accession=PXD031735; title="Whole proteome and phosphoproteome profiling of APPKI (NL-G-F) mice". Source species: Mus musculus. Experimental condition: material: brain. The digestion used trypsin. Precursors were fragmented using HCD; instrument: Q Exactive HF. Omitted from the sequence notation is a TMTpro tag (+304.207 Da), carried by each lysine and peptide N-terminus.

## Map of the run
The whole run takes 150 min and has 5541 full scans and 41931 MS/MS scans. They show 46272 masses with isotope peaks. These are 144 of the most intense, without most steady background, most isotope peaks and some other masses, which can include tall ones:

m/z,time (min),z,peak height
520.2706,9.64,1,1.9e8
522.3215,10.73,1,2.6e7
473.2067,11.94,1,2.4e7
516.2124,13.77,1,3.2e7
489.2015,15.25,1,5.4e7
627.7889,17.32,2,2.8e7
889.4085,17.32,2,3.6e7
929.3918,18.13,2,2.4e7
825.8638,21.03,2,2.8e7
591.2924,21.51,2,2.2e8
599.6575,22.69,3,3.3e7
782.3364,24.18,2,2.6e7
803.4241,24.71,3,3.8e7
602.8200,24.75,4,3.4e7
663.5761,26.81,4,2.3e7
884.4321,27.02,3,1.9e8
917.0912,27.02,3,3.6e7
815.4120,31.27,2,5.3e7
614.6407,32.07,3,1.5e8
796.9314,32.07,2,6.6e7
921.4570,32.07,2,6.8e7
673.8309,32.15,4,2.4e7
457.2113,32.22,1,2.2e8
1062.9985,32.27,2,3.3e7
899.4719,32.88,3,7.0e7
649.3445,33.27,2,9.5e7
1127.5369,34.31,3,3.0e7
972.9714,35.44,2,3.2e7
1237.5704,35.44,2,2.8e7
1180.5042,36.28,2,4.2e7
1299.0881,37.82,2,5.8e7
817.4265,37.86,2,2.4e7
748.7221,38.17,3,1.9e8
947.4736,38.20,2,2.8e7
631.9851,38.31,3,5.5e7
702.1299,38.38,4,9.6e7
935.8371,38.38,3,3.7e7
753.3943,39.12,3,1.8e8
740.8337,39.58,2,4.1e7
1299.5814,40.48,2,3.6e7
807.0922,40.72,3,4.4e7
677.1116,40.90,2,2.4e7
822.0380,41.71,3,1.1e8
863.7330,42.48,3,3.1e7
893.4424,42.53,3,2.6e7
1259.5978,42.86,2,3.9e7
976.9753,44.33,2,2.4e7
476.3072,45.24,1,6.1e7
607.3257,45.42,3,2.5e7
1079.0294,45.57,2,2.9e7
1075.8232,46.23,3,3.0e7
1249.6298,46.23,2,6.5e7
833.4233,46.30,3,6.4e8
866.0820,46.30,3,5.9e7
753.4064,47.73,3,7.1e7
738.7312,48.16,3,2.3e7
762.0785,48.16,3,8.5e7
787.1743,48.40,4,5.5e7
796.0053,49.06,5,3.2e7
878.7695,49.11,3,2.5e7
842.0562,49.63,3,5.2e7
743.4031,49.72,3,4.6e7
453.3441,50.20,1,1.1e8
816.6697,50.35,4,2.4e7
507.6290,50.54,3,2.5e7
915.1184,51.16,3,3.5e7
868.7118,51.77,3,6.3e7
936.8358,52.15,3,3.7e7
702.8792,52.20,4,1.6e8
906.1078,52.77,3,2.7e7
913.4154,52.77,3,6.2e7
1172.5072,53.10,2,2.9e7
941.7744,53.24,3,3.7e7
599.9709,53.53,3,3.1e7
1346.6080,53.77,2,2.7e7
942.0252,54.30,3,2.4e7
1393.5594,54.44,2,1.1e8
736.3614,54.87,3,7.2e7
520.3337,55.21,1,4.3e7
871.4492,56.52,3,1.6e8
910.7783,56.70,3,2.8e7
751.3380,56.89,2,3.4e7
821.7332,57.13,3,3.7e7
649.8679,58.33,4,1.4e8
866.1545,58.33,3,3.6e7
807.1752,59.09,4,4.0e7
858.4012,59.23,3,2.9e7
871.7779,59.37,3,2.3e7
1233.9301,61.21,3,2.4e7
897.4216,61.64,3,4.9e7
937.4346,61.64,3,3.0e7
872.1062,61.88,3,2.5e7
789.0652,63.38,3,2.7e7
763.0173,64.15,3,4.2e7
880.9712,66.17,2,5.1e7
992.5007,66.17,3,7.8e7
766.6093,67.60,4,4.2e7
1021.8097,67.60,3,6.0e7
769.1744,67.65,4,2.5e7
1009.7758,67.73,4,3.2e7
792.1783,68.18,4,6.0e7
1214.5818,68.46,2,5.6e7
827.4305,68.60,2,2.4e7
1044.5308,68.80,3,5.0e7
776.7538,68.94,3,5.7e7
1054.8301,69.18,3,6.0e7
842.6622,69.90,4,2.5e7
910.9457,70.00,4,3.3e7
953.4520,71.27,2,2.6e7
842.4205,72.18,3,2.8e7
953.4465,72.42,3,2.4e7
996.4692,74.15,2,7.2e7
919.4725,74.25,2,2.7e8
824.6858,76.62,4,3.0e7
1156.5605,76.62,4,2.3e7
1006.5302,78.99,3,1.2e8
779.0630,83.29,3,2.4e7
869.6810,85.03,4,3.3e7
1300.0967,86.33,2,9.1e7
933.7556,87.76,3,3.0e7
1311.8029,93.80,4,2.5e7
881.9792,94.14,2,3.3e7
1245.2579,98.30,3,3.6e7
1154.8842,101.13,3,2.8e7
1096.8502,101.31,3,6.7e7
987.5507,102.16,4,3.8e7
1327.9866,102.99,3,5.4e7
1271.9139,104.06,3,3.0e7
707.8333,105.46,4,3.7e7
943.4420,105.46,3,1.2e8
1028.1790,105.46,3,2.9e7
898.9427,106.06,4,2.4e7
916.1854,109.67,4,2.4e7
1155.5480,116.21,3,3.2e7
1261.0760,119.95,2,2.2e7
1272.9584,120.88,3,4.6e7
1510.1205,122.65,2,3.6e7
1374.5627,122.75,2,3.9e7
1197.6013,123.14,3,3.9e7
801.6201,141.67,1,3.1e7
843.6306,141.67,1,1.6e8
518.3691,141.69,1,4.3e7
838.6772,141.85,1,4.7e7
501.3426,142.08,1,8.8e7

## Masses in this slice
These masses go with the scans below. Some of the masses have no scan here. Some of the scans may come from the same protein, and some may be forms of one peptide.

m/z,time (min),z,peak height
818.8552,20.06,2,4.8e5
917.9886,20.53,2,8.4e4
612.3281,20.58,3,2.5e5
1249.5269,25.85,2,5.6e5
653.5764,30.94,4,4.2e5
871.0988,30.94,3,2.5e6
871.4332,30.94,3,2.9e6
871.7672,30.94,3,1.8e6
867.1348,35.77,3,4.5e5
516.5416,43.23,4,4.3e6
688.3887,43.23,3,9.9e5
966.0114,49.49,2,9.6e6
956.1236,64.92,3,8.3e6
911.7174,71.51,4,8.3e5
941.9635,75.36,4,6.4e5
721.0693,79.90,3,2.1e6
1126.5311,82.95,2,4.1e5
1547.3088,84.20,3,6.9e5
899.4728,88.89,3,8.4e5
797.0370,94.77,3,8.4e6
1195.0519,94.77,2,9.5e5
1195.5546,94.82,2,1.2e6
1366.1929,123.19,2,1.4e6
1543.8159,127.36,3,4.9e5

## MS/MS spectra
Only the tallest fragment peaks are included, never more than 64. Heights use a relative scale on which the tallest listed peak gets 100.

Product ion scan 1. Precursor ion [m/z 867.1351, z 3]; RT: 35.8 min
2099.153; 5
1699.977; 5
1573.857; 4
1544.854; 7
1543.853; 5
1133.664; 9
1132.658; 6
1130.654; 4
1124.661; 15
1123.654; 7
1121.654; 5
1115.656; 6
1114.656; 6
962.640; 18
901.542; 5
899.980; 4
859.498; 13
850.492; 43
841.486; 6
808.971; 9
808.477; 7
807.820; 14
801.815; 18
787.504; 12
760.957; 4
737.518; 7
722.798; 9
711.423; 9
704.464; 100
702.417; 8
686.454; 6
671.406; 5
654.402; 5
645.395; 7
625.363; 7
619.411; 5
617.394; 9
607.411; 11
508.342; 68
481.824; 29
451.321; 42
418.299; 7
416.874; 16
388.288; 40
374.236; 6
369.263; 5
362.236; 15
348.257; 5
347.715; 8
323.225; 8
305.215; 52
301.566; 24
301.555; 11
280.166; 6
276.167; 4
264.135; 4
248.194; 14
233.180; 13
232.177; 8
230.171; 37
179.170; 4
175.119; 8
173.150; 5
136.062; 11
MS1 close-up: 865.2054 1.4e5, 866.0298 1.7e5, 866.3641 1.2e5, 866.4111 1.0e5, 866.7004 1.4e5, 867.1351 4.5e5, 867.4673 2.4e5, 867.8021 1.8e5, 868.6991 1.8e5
Matches:
  KRS(+79.97)PTENVNT(+79.97)PVGK, probability 99%
Source protein: MAP kinase-activating death domain protein (Madd, Q80U28)
Assignments: 305.215 [intact tag], 369.263 [b1++], 451.321 [y1+], 481.824 [b3-H3PO4++], 508.342 [y2+], 607.411 [y3+], 645.395 [b6-H3PO4++], 686.454 [y4-H2O+], 702.417 [b7-H3PO4++], 704.464 [y4+], 737.518 [b1+], 787.504 [y5-H3PO4+], 808.971 [b9-H3PO4++], 901.542 [y6-H3PO4+], 962.640 [b3-H3PO4+], 1114.656 [y8-H3PO4+], 1115.656 [y8-H3PO4+ isotope]

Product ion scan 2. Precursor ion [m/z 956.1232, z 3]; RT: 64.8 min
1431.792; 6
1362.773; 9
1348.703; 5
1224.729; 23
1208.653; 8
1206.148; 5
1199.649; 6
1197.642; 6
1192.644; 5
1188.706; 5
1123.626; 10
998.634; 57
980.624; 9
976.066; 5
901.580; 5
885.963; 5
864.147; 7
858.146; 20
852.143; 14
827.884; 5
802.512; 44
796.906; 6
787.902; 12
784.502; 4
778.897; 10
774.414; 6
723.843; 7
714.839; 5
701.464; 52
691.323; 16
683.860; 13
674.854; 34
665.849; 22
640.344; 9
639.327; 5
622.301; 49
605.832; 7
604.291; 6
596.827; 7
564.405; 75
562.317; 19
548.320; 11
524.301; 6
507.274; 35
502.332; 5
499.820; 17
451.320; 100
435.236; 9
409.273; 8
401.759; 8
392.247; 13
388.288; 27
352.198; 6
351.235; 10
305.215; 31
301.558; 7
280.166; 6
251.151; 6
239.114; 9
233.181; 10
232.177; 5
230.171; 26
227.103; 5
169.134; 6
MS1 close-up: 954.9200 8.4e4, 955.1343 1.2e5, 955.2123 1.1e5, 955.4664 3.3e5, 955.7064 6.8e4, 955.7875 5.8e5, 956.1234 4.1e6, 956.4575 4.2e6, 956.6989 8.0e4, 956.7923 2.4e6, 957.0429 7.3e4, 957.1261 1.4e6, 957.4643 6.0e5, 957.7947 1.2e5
Matches:
  SDDS(+79.97)KSS(+79.97)S(+79.97)PEPVTHLK, probability 75%
  SDDSKS(+79.97)S(+79.97)S(+79.97)PEPVTHLK, probability 10%
  SDDS(+79.97)KS(+79.97)SS(+79.97)PEPVTHLK, probability 10%
The fragments leave the site open.
Source protein: Rho GTPase-activating protein 1 (Arhgap1, Q5FWK3)
Assignments for the first candidate: 227.103 [int. PE], 239.114 [int. TH], 251.151 [int. HL], 305.215 [intact tag], 351.235 [y3++], 352.198 [int. THL], 392.247 [b1+], 401.759 [y4++], 435.236 [int. PVTH], 451.320 [y1+], 499.820 [y6++], 507.274 [b2+], 548.320 [int. PVTHL], 562.317 [b5-H3PO4++], 564.405 [y2+], 604.291 [b3-H2O+], 605.832 [b6-H3PO4++], 622.301 [b3+], 691.323 [b4-H3PO4+], 701.464 [y3+], 784.502 [y4-H2O+], 802.512 [y4+], 901.580 [y5+], 980.624 [y6-H2O+], 998.634 [y6+], 1123.626 [b5-H3PO4+], 1224.729 [y8+]

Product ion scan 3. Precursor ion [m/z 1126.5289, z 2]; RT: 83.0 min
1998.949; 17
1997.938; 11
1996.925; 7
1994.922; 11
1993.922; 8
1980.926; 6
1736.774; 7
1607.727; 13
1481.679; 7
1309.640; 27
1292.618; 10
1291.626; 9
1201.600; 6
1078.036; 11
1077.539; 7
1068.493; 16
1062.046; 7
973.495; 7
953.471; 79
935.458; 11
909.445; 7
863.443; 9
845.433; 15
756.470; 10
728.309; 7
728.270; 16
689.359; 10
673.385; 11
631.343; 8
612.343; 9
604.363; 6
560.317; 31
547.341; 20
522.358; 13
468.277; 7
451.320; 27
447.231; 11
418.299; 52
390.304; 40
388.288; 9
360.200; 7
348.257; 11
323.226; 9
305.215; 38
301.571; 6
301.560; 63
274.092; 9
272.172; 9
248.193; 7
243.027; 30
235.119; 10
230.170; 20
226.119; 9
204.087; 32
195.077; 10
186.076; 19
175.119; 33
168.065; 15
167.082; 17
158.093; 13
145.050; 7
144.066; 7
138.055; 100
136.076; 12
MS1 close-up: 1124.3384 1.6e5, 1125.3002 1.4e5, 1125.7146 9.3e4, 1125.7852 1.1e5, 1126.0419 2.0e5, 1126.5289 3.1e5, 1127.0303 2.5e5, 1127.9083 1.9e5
Matches:
  IEGS(+79.97)GDQIDTYELSGGAR, probability 99%
Source protein: Isoform 4 of Dynamin-1 (Dnm1, P39053-4) (or a close relative)
Assignments: 136.076 [imm Y], 158.093 [y1-NH3+], 175.119 [y1+], 305.215 [intact tag], 360.200 [y4+], 390.304 [a1+], 418.299 [b1+], 447.231 [y5+], 547.341 [b2+], 560.317 [y6+], 604.363 [b3+], 673.385 [b4-H3PO4+], 689.359 [y7+], 845.433 [b6-H3PO4+], 935.458 [y9-H2O+], 953.471 [y9+], 973.495 [b7-H3PO4+], 1068.493 [y10+], 1077.539 [precursor-H3PO4++], 1078.036 [precursor-H3PO4++ isotope], 1201.600 [b9-H3PO4+], 1291.626 [y12-H2O+], 1292.618 [y12-NH3+], 1309.640 [y12+], 1481.679 [y14+], 1607.727 [y16-H3PO4+], 1736.774 [y17-H3PO4+]

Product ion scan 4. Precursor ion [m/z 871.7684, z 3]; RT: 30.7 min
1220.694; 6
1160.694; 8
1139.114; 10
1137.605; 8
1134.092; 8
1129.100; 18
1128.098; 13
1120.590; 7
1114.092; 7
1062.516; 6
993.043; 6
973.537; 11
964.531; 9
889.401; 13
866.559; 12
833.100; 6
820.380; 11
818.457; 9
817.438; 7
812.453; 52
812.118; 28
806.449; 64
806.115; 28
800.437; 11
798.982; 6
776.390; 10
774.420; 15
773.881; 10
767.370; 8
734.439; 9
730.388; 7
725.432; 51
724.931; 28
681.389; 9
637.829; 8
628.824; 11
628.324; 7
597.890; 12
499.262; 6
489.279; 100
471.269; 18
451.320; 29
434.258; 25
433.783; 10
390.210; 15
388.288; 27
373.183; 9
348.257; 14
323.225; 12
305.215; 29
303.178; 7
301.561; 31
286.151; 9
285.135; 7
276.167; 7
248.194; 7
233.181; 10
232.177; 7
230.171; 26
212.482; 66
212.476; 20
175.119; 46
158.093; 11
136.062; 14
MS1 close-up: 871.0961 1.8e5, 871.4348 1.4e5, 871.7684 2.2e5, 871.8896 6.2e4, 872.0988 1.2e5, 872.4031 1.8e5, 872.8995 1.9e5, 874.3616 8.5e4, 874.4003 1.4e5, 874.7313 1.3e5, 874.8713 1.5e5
Matches:
  EKPAGS(+79.97)PIRS(+79.97)SEDVSQR isolated at M+2, probability 90%
  EKPAGS(+79.97)PIRSS(+79.97)EDVSQR isolated at M+2, probability 5%
The fragments leave the site open.
Source protein: MAP kinase-activating death domain protein (Madd, Q80U28)
Assignments for the first candidate: 158.093 [y1-NH3+], 175.119 [y1+], 286.151 [y2-NH3+], 303.178 [y2+], 305.215 [intact tag], 373.183 [y3-NH3+], 390.210 [y3+], 433.783 [b2++], 434.258 [b1+], 471.269 [y4-H2O+], 489.279 [y4+], 628.324 [y11-H3PO4++], 628.824 [y11-H3PO4++ isotope], 820.380 [y7+], 866.559 [b2+], 889.401 [y8-H3PO4+], 1160.694 [b6-H3PO4+]

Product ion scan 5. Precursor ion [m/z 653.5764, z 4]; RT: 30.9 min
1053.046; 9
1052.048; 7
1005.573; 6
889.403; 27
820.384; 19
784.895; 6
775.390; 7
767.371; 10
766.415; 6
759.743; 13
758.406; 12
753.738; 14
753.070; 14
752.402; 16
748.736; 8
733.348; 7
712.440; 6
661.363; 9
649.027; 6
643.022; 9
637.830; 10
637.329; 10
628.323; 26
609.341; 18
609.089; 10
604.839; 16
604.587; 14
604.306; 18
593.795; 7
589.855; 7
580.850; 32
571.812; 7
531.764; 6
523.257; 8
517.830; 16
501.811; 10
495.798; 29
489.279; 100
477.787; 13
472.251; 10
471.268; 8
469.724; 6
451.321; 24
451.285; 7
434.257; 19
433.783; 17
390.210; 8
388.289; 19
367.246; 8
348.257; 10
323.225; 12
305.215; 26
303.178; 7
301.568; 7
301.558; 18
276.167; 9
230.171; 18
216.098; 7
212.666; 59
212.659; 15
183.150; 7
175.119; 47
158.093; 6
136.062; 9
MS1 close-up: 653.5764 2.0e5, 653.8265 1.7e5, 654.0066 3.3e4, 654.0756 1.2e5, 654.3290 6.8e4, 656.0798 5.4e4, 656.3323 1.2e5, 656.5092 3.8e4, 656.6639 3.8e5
Matches:
  EKPAGS(+79.97)PIRS(+79.97)SEDVSQR, probability 85%
  EKPAGS(+79.97)PIRSS(+79.97)EDVSQR, probability 10%
The fragments leave the site open.
Source protein: MAP kinase-activating death domain protein (Madd, Q80U28)
Assignments for the first candidate: 158.093 [y1-NH3+], 175.119 [y1+], 303.178 [y2+], 305.215 [intact tag], 367.246 [int. PIR], 390.210 [y3+], 433.783 [b2++], 434.257 [b1+], 471.268 [y4-H2O+], 472.251 [y4-NH3+], 489.279 [y4+], 517.830 [b4++], 523.257 [y9-H3PO4++], 580.850 [b6-H3PO4++], 604.306 [y5+], 628.323 [y11-H3PO4++], 733.348 [y6+], 820.384 [y7+], 889.403 [y8-H3PO4+]

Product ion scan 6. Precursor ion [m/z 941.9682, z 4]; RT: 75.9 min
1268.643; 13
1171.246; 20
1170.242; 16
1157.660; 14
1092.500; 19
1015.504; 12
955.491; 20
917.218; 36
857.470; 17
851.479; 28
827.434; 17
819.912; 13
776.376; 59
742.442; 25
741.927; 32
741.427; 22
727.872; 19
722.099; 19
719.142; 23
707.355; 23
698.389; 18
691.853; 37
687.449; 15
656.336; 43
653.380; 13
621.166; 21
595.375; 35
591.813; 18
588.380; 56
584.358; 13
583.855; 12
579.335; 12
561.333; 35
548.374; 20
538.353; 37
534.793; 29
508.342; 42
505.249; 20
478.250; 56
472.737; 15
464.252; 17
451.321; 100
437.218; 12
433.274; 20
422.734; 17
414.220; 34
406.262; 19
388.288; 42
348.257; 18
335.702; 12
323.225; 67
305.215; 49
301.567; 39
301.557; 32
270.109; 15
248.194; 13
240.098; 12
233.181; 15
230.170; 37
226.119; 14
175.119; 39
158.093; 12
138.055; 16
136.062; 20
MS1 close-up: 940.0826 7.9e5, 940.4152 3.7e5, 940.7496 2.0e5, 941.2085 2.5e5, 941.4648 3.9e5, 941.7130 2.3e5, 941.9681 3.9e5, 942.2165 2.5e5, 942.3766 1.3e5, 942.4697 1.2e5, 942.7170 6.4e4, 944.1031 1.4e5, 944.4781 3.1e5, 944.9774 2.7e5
Matches:
  QQHEQLNEAAQGILTGPGDM(+15.99)S(+79.97)PSASQVHK isolated at M+2, probability 70%
  QQHEQLNEAAQGILT(+79.97)GPGDM(+15.99)SPSASQVHK isolated at M+2, probability 25%
The fragments leave the site open.
Source protein: Microtubule-actin cross-linking factor 1, isoforms 1/2/3/4 (Macf1, Q9QXZ0)
Assignments for the first candidate: 270.109 [int. PGD], 305.215 [intact tag], 414.220 [b4++], 433.274 [b1+], 451.321 [y1+], 478.250 [b5++], 534.793 [b6++], 561.333 [b2+], 579.335 [y8++], 588.380 [y2+], 591.813 [b7++], 656.336 [b8++], 687.449 [y3+], 691.853 [b9++], 698.389 [b3+], 819.912 [b12++], 827.434 [b4+], 955.491 [b5+], 1157.660 [y8+]

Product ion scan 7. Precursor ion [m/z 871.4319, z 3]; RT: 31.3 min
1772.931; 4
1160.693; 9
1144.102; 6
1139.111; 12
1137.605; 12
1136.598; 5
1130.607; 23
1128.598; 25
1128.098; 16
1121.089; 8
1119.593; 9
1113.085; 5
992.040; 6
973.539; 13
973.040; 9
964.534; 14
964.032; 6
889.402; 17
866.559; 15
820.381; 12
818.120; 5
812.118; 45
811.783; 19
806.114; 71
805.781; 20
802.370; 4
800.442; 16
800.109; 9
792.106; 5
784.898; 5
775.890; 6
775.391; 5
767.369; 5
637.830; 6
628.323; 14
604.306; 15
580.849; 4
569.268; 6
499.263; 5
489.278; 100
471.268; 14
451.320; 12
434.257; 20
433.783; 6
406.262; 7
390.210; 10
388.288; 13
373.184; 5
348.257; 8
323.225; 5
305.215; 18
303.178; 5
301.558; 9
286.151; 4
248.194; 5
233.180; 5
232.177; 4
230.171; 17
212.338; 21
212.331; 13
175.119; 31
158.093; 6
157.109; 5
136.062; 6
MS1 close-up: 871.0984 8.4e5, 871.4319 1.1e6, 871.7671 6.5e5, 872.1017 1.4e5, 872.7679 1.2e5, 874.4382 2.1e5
Matches:
  EKPAGS(+79.97)PIRS(+79.97)SEDVSQR isolated at M+1, probability 80%
  EKPAGS(+79.97)PIRSS(+79.97)EDVSQR isolated at M+1, probability 20%
The fragments leave the site open.
Source protein: MAP kinase-activating death domain protein (Madd, Q80U28)
Assignments for the first candidate: 157.109 [y1-H2O+], 158.093 [y1-NH3+], 175.119 [y1+], 286.151 [y2-NH3+], 303.178 [y2+], 305.215 [intact tag], 373.184 [y3-NH3+], 390.210 [y3+], 406.262 [a1+], 433.783 [b2++], 434.257 [b1+], 471.268 [y4-H2O+], 489.278 [y4+], 580.849 [b6-H3PO4++], 604.306 [y5+], 628.323 [y11-H3PO4++], 802.370 [y7-H2O+], 820.381 [y7+], 866.559 [b2+], 889.402 [y8-H3PO4+], 1160.693 [b6-H3PO4+]

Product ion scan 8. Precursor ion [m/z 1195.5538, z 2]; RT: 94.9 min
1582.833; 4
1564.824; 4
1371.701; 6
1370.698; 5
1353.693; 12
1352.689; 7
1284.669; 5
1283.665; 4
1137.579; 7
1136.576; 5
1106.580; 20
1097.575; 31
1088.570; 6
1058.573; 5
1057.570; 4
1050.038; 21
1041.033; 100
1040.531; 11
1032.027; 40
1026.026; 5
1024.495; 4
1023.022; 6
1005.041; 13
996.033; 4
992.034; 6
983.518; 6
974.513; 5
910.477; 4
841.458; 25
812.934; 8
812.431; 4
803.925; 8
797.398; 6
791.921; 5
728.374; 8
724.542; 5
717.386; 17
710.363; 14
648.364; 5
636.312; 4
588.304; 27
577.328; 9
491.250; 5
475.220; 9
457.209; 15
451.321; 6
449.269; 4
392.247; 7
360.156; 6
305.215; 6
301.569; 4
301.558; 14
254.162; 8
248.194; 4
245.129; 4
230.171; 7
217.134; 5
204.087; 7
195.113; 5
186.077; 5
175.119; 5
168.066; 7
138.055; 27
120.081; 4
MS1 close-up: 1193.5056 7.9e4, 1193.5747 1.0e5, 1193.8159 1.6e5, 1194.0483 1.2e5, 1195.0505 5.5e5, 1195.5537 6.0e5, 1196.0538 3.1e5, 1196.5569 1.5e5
Matches:
  SGQAS(+79.97)PSRPES(+79.97)PRPPFDL isolated at M+1, probability 85%
  SGQASPS(+79.97)RPES(+79.97)PRPPFDL isolated at M+1, probability 5%
The fragments leave the site open.
Source protein: Isoform 4 of Dynamin-1 (Dnm1, P39053-4) (or a close relative)
Assignments for the first candidate: 120.081 [imm F], 305.215 [intact tag], 392.247 [b1+], 449.269 [b2+], 491.250 [y4+], 577.328 [b3+], 588.304 [y5+], 648.364 [b4+], 717.386 [b5-H3PO4+], 841.458 [y7+], 910.477 [y8-H3PO4+], 1057.570 [b8-H3PO4+], 1058.573 [b8-H3PO4+ isotope], 1136.576 [y10-H3PO4+], 1137.579 [y10-H3PO4+ isotope], 1283.665 [b10-H3PO4+], 1284.669 [b10-H3PO4+ isotope]

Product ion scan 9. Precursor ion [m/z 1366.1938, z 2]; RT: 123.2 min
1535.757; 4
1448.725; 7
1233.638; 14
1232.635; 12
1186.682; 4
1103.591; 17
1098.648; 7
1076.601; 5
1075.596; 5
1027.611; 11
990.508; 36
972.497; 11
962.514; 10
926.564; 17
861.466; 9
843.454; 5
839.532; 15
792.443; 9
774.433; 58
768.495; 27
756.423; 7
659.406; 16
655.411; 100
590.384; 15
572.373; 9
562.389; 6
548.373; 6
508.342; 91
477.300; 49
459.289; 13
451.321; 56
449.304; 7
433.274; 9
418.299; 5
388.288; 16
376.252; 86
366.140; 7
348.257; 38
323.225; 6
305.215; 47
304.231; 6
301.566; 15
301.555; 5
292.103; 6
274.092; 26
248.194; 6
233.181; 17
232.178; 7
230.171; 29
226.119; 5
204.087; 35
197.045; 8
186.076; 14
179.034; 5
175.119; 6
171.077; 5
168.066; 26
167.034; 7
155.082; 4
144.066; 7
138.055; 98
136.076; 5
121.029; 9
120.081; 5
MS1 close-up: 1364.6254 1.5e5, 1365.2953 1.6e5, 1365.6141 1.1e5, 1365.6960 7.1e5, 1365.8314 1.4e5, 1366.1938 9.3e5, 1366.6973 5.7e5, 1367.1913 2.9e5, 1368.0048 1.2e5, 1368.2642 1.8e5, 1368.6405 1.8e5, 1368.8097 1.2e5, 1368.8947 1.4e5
Matches:
  ATLSDS(+79.97)EIETNSATSAIFGK isolated at M+1, probability 85%
  ATLS(+79.97)DSEIETNSATSAIFGK isolated at M+1, probability 10%
The fragments leave the site open.
Source protein: MAP kinase-activating death domain protein (Madd, Q80U28)
Assignments for the first candidate: 120.081 [imm F], 305.215 [intact tag], 348.257 [a1+], 376.252 [b1+], 449.304 [a2+], 451.321 [y1+], 459.289 [b2-H2O+], 477.300 [b2+], 508.342 [y2+], 562.389 [a3+], 572.373 [b3-H2O+], 590.384 [b3+], 655.411 [y3+], 659.406 [b4-H2O+], 768.495 [y4+], 774.433 [b5-H2O+], 792.443 [b5+], 839.532 [y5+], 861.466 [b6-H3PO4+], 926.564 [y6+], 990.508 [b7-H3PO4+], 1027.611 [y7+], 1098.648 [y8+], 1103.591 [b8-H3PO4+], 1232.635 [b9-H3PO4+], 1233.638 [b9-H3PO4+ isotope]

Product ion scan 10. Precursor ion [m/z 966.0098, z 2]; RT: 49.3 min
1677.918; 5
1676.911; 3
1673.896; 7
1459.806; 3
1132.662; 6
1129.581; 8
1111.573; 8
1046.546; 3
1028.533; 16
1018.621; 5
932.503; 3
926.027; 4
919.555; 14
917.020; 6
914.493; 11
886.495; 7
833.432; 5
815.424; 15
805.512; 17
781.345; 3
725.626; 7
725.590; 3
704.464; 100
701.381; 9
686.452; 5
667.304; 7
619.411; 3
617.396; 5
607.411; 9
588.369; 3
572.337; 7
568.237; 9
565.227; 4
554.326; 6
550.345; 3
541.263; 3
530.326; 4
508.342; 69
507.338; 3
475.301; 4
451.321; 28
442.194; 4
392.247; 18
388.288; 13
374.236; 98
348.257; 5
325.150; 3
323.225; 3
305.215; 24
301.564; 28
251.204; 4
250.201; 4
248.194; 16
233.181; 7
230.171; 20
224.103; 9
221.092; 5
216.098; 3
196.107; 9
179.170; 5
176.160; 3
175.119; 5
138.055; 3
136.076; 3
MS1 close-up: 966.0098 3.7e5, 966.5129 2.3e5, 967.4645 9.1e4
Compared with scan 1, the neutral mass is about 668.38 Da lighter. Shared peaks include that scan's y1+, y2+, y3+ and y4+.
Matches:
  S(+79.97)PTENVNTPVGK, probability 90%
  SPT(+79.97)ENVNTPVGK, probability 5%
The fragments leave the site open.
Source protein: MAP kinase-activating death domain protein (Madd, Q80U28)
Assignments for the first candidate: 216.098 [int. NT], 305.215 [intact tag], 442.194 [int. PTEN], 451.321 [y1+], 508.342 [y2+], 541.263 [int. PTENV], 572.337 [b3-H3PO4+], 607.411 [y3+], 686.452 [y4-H2O+], 701.381 [b4-H3PO4+], 704.464 [y4+], 781.345 [b4-H2O+], 805.512 [y5+], 815.424 [b5-H3PO4+], 914.493 [b6-H3PO4+], 917.020 [precursor-H3PO4++], 919.555 [y6+], 1018.621 [y7+], 1028.533 [b7-H3PO4+], 1129.581 [b8-H3PO4+], 1132.662 [y8+], 1459.806 [y11+]

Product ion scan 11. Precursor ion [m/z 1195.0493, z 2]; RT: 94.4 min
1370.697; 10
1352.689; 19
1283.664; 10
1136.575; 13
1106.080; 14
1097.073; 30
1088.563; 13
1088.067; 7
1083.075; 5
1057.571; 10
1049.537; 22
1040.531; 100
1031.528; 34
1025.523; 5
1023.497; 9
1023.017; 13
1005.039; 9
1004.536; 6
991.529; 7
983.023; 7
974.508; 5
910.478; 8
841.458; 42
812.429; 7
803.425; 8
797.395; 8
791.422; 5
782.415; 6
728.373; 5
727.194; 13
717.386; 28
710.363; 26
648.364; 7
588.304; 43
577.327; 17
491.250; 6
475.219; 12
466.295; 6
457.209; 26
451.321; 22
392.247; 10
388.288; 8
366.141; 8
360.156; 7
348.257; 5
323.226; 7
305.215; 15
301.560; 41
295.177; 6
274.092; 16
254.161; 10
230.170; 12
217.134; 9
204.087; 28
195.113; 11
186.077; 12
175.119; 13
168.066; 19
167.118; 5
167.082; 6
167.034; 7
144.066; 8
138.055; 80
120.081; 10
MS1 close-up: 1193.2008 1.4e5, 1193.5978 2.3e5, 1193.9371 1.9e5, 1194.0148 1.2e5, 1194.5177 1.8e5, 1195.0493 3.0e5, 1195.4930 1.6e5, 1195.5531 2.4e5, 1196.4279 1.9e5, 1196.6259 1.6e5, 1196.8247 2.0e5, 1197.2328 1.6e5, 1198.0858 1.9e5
Matches:
  SGQAS(+79.97)PSRPES(+79.97)PRPPFDL, probability 90%
  SGQASPS(+79.97)RPES(+79.97)PRPPFDL, probability 10%
The fragments leave the site open.
Source protein: Isoform 4 of Dynamin-1 (Dnm1, P39053-4) (or a close relative)
Assignments for the first candidate: 120.081 [imm F], 305.215 [intact tag], 360.156 [int. PFD], 392.247 [b1+], 457.209 [int. PPFD], 491.250 [y4+], 577.327 [b3+], 588.304 [y5+], 648.364 [b4+], 710.363 [int. PRPPFD], 717.386 [b5-H3PO4+], 841.458 [y7+], 910.478 [y8-H3PO4+], 1057.571 [b8-H3PO4+], 1136.575 [y10-H3PO4+], 1283.664 [b10-H3PO4+]

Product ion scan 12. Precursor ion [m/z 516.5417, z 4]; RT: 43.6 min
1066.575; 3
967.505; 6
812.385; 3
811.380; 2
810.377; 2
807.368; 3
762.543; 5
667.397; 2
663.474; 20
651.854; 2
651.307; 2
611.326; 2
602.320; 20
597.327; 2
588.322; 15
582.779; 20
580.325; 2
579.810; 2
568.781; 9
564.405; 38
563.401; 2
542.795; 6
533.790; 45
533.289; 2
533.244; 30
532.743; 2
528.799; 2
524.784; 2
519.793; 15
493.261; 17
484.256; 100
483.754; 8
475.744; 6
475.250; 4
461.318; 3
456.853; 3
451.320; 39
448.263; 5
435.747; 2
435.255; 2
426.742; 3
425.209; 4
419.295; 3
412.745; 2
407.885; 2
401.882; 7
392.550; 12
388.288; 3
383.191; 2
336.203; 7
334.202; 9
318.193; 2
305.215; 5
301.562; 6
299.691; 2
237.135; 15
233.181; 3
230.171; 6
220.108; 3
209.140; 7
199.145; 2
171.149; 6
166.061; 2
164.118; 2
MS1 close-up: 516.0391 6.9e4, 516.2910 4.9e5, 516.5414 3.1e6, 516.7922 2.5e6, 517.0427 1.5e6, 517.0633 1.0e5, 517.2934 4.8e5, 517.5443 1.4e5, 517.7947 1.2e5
Matches:
  RHS(+79.97)GQDVHVVLK, probability 99%
Source protein: NSFL1 cofactor p47 (Nsfl1c, Q9CZ44)
Assignments: 171.149 [int. VV-CO], 199.145 [int. VV], 209.140 [int. VH-CO], 237.135 [int. VH], 299.691 [b2++], 305.215 [intact tag], 334.202 [b3-H3PO4++], 336.203 [int. VHV], 383.191 [b3++], 426.742 [b5-H3PO4++], 451.320 [y1+], 461.318 [b1+], 484.256 [b6-H3PO4++], 533.244 [b6++], 533.790 [b7-H3PO4++], 564.405 [y2+], 582.779 [b7++], 602.320 [b8-H3PO4++], 651.307 [b8++], 651.854 [b9-H3PO4++], 663.474 [y3+], 667.397 [b3-H3PO4+], 762.543 [y4+], 967.505 [b6-H3PO4+], 1066.575 [b7-H3PO4+]

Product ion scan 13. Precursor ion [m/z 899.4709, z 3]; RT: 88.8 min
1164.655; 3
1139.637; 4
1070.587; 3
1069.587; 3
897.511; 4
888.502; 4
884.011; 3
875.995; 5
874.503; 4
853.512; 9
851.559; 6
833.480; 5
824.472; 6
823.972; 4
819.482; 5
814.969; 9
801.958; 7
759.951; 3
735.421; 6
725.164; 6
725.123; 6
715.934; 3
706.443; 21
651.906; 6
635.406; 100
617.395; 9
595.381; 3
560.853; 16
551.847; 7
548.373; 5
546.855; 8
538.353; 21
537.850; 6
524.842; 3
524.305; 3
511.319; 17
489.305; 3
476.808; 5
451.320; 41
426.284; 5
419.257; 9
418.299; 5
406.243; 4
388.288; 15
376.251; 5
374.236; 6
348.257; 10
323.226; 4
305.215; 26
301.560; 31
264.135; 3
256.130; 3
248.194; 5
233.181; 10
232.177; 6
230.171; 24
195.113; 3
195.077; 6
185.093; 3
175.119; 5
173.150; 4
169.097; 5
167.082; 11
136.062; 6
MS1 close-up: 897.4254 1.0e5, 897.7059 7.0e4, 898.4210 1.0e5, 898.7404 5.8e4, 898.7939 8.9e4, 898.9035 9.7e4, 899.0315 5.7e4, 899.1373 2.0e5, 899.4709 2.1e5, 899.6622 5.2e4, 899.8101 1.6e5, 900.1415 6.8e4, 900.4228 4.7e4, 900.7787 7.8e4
Matches:
  NKTS(+79.97)VIS(+79.97)QSEFAPSK isolated at M+1, probability 85%
  NKTS(+79.97)VISQS(+79.97)EFAPSK isolated at M+1, probability 10%
The fragments leave the site open.
Source protein: Anillin (Anln, Q8K298)
Assignments for the first candidate: 167.082 [int. PS-H2O], 169.097 [int. AP], 185.093 [int. PS], 256.130 [int. APS], 305.215 [intact tag], 419.257 [b1+], 426.284 [b2++], 451.320 [y1+], 476.808 [b3++], 511.319 [b4-H3PO4++], 538.353 [y2+], 560.853 [b5-H3PO4++], 617.395 [y3-H2O+], 635.406 [y3+], 706.443 [y4+], 851.559 [b2+], 853.512 [y5+], 1069.587 [y7+], 1070.587 [y7+ isotope]

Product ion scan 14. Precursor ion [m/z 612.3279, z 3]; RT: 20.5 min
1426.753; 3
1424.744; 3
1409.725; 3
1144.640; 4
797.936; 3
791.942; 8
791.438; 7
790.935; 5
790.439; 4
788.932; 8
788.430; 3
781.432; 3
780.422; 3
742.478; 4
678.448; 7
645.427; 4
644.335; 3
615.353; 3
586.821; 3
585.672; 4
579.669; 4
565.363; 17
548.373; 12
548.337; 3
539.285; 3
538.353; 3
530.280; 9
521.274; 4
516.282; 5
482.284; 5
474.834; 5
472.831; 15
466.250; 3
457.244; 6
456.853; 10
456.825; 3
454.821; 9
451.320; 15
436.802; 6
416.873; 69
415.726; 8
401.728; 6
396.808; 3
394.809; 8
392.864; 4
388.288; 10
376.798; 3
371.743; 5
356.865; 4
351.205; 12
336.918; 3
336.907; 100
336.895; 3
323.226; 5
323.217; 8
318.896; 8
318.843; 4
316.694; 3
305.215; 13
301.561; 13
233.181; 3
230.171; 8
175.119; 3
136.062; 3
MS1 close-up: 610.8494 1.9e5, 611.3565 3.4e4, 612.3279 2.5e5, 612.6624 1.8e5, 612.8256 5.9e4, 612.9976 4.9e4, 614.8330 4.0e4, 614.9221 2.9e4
Matches:
  RNGS(+79.97)ETQLNK, probability 99%
Source protein: MAP kinase-activating death domain protein (Madd, Q80U28)
Assignments: 305.215 [intact tag], 316.694 [b3++], 351.205 [b4-H3PO4++], 415.726 [b5-H3PO4++], 451.320 [y1+], 466.250 [b6-H3PO4++], 530.280 [b7-H3PO4++], 548.337 [y2-NH3+], 565.363 [y2+], 579.669 [precursor-H3PO4+++], 586.821 [b8-H3PO4++], 615.353 [b3-NH3+], 678.448 [y3+]

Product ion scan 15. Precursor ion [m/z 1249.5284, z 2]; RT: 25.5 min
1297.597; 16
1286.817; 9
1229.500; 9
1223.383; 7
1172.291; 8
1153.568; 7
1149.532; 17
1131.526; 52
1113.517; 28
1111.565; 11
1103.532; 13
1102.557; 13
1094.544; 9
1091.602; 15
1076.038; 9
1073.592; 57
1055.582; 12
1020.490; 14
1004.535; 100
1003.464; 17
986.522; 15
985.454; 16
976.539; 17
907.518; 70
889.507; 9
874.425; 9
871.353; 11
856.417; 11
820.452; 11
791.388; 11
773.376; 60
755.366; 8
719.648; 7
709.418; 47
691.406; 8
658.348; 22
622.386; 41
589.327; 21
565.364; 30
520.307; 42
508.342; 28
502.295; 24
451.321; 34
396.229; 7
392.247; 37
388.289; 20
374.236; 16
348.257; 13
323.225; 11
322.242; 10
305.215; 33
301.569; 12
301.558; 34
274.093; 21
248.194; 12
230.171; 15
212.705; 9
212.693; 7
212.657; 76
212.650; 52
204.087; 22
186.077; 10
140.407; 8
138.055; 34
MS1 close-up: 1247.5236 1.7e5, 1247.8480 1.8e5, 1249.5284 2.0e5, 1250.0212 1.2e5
Matches:
  SQS(+79.97)SDT(+79.97)EQPS(+79.97)PTSGGGK, probability 70%
  SQSS(+79.97)DT(+79.97)EQPS(+79.97)PTSGGGK, probability 20%
  SQS(+79.97)S(+79.97)DTEQPS(+79.97)PTSGGGK, probability 5%
The fragments leave the site open.
Source protein: Eukaryotic translation initiation factor 4B (Eif4b, Q8BGD9)
Assignments for the first candidate: 305.215 [intact tag], 392.247 [b1+], 451.321 [y1+], 502.295 [b2-H2O+], 508.342 [y2+], 520.307 [b2+], 565.364 [y3+], 589.327 [b3-H3PO4+], 622.386 [y4+], 691.406 [y5-H2O+], 709.418 [y5+], 791.388 [b5-H3PO4+], 871.353 [b5-H2O+], 889.507 [y7-H2O+], 907.518 [y7+], 976.539 [y8-H3PO4+], 1073.592 [y9-H3PO4+], 1153.568 [y9-H2O+], 1229.500 [b8-H3PO4+]

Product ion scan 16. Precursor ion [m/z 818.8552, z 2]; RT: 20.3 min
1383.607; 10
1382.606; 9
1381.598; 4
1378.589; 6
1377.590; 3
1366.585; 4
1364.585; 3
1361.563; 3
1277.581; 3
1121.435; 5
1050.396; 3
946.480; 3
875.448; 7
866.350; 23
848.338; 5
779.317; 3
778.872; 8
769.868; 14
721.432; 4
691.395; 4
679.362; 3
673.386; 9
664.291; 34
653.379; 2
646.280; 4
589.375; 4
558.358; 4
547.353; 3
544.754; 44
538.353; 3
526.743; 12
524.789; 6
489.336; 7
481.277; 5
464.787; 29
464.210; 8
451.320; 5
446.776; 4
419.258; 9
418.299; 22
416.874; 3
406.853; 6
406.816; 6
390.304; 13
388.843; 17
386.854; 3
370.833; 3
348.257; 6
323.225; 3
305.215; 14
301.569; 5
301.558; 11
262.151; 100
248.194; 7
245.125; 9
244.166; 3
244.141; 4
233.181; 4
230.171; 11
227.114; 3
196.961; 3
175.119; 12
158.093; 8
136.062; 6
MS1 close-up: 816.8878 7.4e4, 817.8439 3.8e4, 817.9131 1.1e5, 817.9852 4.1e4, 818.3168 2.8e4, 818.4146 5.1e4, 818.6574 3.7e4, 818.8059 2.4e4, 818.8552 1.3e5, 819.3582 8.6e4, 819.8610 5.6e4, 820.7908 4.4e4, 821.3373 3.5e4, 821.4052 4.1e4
Matches:
  LAS(+79.97)DSDAESDSR, probability 90%
  LASDS(+79.97)DAESDSR, probability 10%
The fragments leave the site open.
Source protein: MAP kinase-activating death domain protein (Madd, Q80U28)
Assignments for the first candidate: 158.093 [y1-NH3+], 175.119 [y1+], 244.141 [y2-H2O+], 245.125 [y2-NH3+], 262.151 [y2+], 305.215 [intact tag], 390.304 [a1+], 418.299 [b1+], 464.210 [y4+], 489.336 [b2+], 558.358 [b3-H3PO4+], 646.280 [y6-H2O+], 664.291 [y6+], 673.386 [b4-H3PO4+], 769.868 [precursor-H3PO4++], 779.317 [y7+], 848.338 [y8-H2O+], 866.350 [y8+], 875.448 [b6-H3PO4+], 946.480 [b7-H3PO4+], 1050.396 [y10-H3PO4+], 1121.435 [y11-H3PO4+], 1277.581 [b10-H3PO4+]

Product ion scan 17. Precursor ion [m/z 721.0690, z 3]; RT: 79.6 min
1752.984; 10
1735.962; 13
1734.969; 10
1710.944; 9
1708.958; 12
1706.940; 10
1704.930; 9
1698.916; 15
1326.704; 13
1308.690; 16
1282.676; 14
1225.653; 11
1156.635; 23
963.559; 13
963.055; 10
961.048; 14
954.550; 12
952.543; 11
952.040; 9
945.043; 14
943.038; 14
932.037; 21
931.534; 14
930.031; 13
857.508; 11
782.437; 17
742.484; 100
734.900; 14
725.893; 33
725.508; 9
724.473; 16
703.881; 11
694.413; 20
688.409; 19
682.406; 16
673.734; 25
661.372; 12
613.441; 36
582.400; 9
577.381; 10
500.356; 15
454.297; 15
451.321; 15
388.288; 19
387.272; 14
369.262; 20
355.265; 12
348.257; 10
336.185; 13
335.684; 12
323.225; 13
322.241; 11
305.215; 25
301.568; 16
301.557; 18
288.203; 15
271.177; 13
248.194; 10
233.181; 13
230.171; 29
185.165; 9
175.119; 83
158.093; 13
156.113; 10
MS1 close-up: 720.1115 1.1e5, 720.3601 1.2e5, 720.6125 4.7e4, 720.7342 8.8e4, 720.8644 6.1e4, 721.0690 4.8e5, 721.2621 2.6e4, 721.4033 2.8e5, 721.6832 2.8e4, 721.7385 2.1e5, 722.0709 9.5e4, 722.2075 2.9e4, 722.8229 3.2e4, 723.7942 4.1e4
Matches:
  KTS(+79.97)GNQDEILVIR, probability 98%
Source protein: Isoform 4 of Dynamin-1 (Dnm1, P39053-4) (or a close relative)
Assignments: 158.093 [y1-NH3+], 175.119 [y1+], 271.177 [y2-NH3+], 288.203 [y2+], 305.215 [intact tag], 369.262 [b1++], 387.272 [y3+], 454.297 [b3-H3PO4++], 500.356 [y4+], 613.441 [y5+], 661.372 [b7-H3PO4++], 688.409 [precursor-H3PO4+++], 724.473 [y6-H2O+], 725.893 [b8-H3PO4++], 742.484 [y6+], 782.437 [b9-H3PO4++], 857.508 [y7+], 1156.635 [y10+], 1225.653 [y11-H3PO4+], 1326.704 [y12-H3PO4+]

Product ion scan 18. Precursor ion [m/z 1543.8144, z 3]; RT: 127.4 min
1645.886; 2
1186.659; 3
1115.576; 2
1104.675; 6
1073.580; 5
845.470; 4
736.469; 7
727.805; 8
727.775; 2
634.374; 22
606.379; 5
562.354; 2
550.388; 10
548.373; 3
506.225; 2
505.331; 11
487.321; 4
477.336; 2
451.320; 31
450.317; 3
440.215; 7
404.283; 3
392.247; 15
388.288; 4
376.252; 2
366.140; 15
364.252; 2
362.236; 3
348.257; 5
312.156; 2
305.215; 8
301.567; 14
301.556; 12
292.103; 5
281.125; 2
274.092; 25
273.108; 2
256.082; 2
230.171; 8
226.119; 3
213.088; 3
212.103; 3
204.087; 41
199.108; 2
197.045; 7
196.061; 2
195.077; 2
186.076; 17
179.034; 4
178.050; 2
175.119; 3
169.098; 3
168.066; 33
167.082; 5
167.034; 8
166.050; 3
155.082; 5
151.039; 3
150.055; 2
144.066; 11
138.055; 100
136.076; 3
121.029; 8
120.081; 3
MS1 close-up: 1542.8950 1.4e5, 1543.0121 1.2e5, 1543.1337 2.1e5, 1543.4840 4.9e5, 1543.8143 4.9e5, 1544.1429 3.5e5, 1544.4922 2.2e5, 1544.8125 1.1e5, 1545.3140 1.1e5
Matches:
  SIEPGGIDITLSSSLPQAGDS(+79.97)PPEDNKEPGTLWVK isolated at M+2, probability 40%
  SIEPGGIDITLS(+79.97)SSLPQAGDSPPEDNKEPGTLWVK isolated at M+2, probability 10%
  SIEPGGIDITLSSS(+79.97)LPQAGDSPPEDNKEPGTLWVK isolated at M+2, probability 10%
  SIEPGGIDITLSS(+79.97)SLPQAGDSPPEDNKEPGTLWVK isolated at M+2, probability 10%
The fragments leave the site open.
Source protein: Nuclear receptor coactivator 7 (Ncoa7, Q6DFV7), if the peptide is right
Assignments for the first candidate: 212.103 [int. PGG], 305.215 [intact tag], 364.252 [a1+], 392.247 [b1+], 440.215 [int. PGGID], 451.320 [y1+], 477.336 [a2+], 487.321 [b2-H2O+], 505.331 [b2+], 550.388 [y2+], 606.379 [a3+], 634.374 [b3+], 736.469 [y3+], 845.470 [b6+], 1073.580 [b8+], 1104.675 [y7+], 1186.659 [b9+]

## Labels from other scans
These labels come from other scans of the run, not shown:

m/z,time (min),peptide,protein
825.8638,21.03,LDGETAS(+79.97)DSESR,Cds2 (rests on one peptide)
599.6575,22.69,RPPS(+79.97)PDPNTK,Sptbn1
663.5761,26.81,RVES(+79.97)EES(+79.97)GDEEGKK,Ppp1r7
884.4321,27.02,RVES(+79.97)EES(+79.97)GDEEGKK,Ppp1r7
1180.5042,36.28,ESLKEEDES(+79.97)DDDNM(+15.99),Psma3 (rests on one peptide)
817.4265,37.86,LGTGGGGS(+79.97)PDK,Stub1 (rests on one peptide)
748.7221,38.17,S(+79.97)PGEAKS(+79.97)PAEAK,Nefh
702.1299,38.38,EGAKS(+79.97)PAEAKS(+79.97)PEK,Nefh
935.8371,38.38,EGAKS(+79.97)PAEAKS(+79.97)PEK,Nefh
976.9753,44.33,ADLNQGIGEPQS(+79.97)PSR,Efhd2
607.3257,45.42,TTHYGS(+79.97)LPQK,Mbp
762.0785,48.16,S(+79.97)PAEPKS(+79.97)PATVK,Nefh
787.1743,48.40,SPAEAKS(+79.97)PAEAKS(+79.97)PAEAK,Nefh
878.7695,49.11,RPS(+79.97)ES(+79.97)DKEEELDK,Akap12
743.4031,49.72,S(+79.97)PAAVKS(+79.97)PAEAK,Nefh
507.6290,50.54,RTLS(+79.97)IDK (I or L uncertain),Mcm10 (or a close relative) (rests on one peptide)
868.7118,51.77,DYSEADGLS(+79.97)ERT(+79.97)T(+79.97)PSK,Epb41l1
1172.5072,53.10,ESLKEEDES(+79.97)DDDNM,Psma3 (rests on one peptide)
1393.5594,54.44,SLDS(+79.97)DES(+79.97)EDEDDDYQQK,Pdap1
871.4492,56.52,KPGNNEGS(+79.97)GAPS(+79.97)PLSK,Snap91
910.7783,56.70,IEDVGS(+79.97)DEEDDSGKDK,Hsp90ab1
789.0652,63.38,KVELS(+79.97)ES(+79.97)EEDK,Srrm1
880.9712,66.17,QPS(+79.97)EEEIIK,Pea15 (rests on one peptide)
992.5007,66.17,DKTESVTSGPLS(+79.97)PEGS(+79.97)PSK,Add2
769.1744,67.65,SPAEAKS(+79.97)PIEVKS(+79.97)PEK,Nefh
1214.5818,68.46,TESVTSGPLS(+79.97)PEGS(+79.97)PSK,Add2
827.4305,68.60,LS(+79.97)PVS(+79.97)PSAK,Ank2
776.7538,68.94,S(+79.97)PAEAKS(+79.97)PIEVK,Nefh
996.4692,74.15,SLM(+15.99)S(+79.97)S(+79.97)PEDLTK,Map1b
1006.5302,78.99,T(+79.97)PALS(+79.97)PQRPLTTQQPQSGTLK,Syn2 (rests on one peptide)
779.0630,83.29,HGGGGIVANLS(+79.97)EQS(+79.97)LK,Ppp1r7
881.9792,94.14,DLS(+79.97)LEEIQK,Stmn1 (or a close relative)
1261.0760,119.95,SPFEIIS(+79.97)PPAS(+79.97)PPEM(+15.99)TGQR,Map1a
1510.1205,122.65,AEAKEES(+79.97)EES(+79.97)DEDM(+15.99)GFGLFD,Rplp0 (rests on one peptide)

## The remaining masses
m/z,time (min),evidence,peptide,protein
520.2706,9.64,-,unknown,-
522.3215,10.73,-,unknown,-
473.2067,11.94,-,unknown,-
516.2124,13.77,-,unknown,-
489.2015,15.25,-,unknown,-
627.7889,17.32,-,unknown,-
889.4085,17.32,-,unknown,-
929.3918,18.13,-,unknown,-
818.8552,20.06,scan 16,LAS(+79.97)DSDAESDSR (site uncertain),Madd
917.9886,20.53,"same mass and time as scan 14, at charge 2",RNGS(+79.97)ETQLNK,Madd
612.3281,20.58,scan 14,RNGS(+79.97)ETQLNK,Madd
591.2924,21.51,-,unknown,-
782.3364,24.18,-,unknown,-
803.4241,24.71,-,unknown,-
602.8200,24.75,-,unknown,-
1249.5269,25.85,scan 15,SQS(+79.97)SDT(+79.97)EQPS(+79.97)PTSGGGK (site uncertain),Eif4b
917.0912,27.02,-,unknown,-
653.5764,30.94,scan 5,EKPAGS(+79.97)PIRS(+79.97)SEDVSQR (site uncertain),Madd
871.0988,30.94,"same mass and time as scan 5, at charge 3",EKPAGS(+79.97)PIRS(+79.97)SEDVSQR (site uncertain),Madd
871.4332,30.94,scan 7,EKPAGS(+79.97)PIRS(+79.97)SEDVSQR isolated at M+1 (site uncertain),Madd
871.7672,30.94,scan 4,EKPAGS(+79.97)PIRS(+79.97)SEDVSQR isolated at M+2 (site uncertain),Madd
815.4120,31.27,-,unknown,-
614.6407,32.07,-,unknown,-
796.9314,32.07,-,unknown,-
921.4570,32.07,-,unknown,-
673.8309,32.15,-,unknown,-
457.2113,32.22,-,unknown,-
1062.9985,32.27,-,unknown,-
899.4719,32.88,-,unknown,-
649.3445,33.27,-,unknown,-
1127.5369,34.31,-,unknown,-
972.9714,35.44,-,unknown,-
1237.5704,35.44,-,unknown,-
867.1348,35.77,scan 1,KRS(+79.97)PTENVNT(+79.97)PVGK,Madd
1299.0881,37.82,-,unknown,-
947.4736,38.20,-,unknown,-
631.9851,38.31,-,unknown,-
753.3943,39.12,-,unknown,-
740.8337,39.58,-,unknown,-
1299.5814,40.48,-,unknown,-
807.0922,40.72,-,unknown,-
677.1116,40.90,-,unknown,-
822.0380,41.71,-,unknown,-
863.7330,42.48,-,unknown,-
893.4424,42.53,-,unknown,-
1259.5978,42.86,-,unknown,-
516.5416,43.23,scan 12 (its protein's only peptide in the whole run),RHS(+79.97)GQDVHVVLK,Nsfl1c (rests on one peptide)
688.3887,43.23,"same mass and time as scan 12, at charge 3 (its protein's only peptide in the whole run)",RHS(+79.97)GQDVHVVLK,Nsfl1c (rests on one peptide)
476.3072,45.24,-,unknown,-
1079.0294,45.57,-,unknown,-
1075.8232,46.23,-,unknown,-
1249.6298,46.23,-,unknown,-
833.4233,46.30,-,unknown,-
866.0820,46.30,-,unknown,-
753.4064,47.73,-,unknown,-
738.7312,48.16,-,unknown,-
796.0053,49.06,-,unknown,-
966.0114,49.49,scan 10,S(+79.97)PTENVNTPVGK (site uncertain),Madd
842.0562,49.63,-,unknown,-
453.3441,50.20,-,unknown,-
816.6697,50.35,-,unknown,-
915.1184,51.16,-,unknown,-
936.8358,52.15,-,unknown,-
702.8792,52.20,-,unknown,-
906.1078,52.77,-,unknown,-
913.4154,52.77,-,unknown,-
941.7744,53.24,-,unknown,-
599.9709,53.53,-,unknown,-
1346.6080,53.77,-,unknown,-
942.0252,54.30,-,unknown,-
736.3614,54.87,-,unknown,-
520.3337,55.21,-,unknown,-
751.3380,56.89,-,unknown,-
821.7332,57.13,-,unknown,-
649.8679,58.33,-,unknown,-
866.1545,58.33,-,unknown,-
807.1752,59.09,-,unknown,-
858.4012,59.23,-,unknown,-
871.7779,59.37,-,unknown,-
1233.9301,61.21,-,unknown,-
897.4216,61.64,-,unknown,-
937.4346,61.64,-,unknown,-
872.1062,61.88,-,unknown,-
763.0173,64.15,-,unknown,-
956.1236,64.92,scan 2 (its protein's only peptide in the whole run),SDDS(+79.97)KSS(+79.97)S(+79.97)PEPVTHLK (site uncertain),Arhgap1 (rests on one peptide)
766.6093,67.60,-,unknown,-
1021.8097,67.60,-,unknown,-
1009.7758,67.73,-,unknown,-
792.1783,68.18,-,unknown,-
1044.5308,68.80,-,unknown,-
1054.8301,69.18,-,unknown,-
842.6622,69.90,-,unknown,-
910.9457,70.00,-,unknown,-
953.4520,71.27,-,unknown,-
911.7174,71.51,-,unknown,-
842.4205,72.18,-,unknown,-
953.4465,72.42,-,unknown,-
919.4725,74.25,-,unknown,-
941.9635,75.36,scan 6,QQHEQLNEAAQGILTGPGDM(+15.99)S(+79.97)PSASQVHK isolated at M+2 (site uncertain),Macf1
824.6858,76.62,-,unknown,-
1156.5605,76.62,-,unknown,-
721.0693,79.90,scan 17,KTS(+79.97)GNQDEILVIR,Dnm1 (or a close relative)
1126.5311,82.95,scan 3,IEGS(+79.97)GDQIDTYELSGGAR,Dnm1 (or a close relative)
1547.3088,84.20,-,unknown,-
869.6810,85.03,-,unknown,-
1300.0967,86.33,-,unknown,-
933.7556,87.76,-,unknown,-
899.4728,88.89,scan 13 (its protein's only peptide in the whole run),NKTS(+79.97)VIS(+79.97)QSEFAPSK isolated at M+1 (site uncertain),Anln (rests on one peptide)
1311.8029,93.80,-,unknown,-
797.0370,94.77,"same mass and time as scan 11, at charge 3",SGQAS(+79.97)PSRPES(+79.97)PRPPFDL (site uncertain),Dnm1 (or a close relative)
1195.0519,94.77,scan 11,SGQAS(+79.97)PSRPES(+79.97)PRPPFDL (site uncertain),Dnm1 (or a close relative)
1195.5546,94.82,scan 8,SGQAS(+79.97)PSRPES(+79.97)PRPPFDL isolated at M+1 (site uncertain),Dnm1 (or a close relative)
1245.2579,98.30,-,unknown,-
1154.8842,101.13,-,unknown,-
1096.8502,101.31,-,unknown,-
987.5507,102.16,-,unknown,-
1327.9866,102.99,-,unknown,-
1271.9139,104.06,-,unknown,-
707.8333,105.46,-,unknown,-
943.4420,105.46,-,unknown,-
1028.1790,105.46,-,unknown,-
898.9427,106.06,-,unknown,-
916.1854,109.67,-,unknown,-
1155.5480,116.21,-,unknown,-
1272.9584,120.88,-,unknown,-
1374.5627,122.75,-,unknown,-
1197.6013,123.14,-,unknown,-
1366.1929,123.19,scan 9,ATLSDS(+79.97)EIETNSATSAIFGK isolated at M+1 (site uncertain),Madd
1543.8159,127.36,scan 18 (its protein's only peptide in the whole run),SIEPGGIDITLSSSLPQAGDS(+79.97)PPEDNKEPGTLWVK isolated at M+2 (only a guess),"Ncoa7, if the peptide is right (rests on one peptide)"
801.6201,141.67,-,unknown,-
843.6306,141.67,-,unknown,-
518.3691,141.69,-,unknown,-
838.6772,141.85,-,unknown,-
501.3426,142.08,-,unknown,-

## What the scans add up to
- Scans 1, 4, 5, 7, 9, 10, 14 and 16: 6 peptides of MAP kinase-activating death domain protein (Madd, Q80U28). These scans cover residues 815-826, 1056-1069, 1234-1253, 1261-1277 and 1496-1505 of its 1577 residues.
- Scans 3, 8, 11 and 17: 3 peptides of Isoform 4 of Dynamin-1 (Dnm1, P39053-4). These scans cover residues 344-361, 510-522 and 847-864 of its 864 residues. Each could also come from a close relative.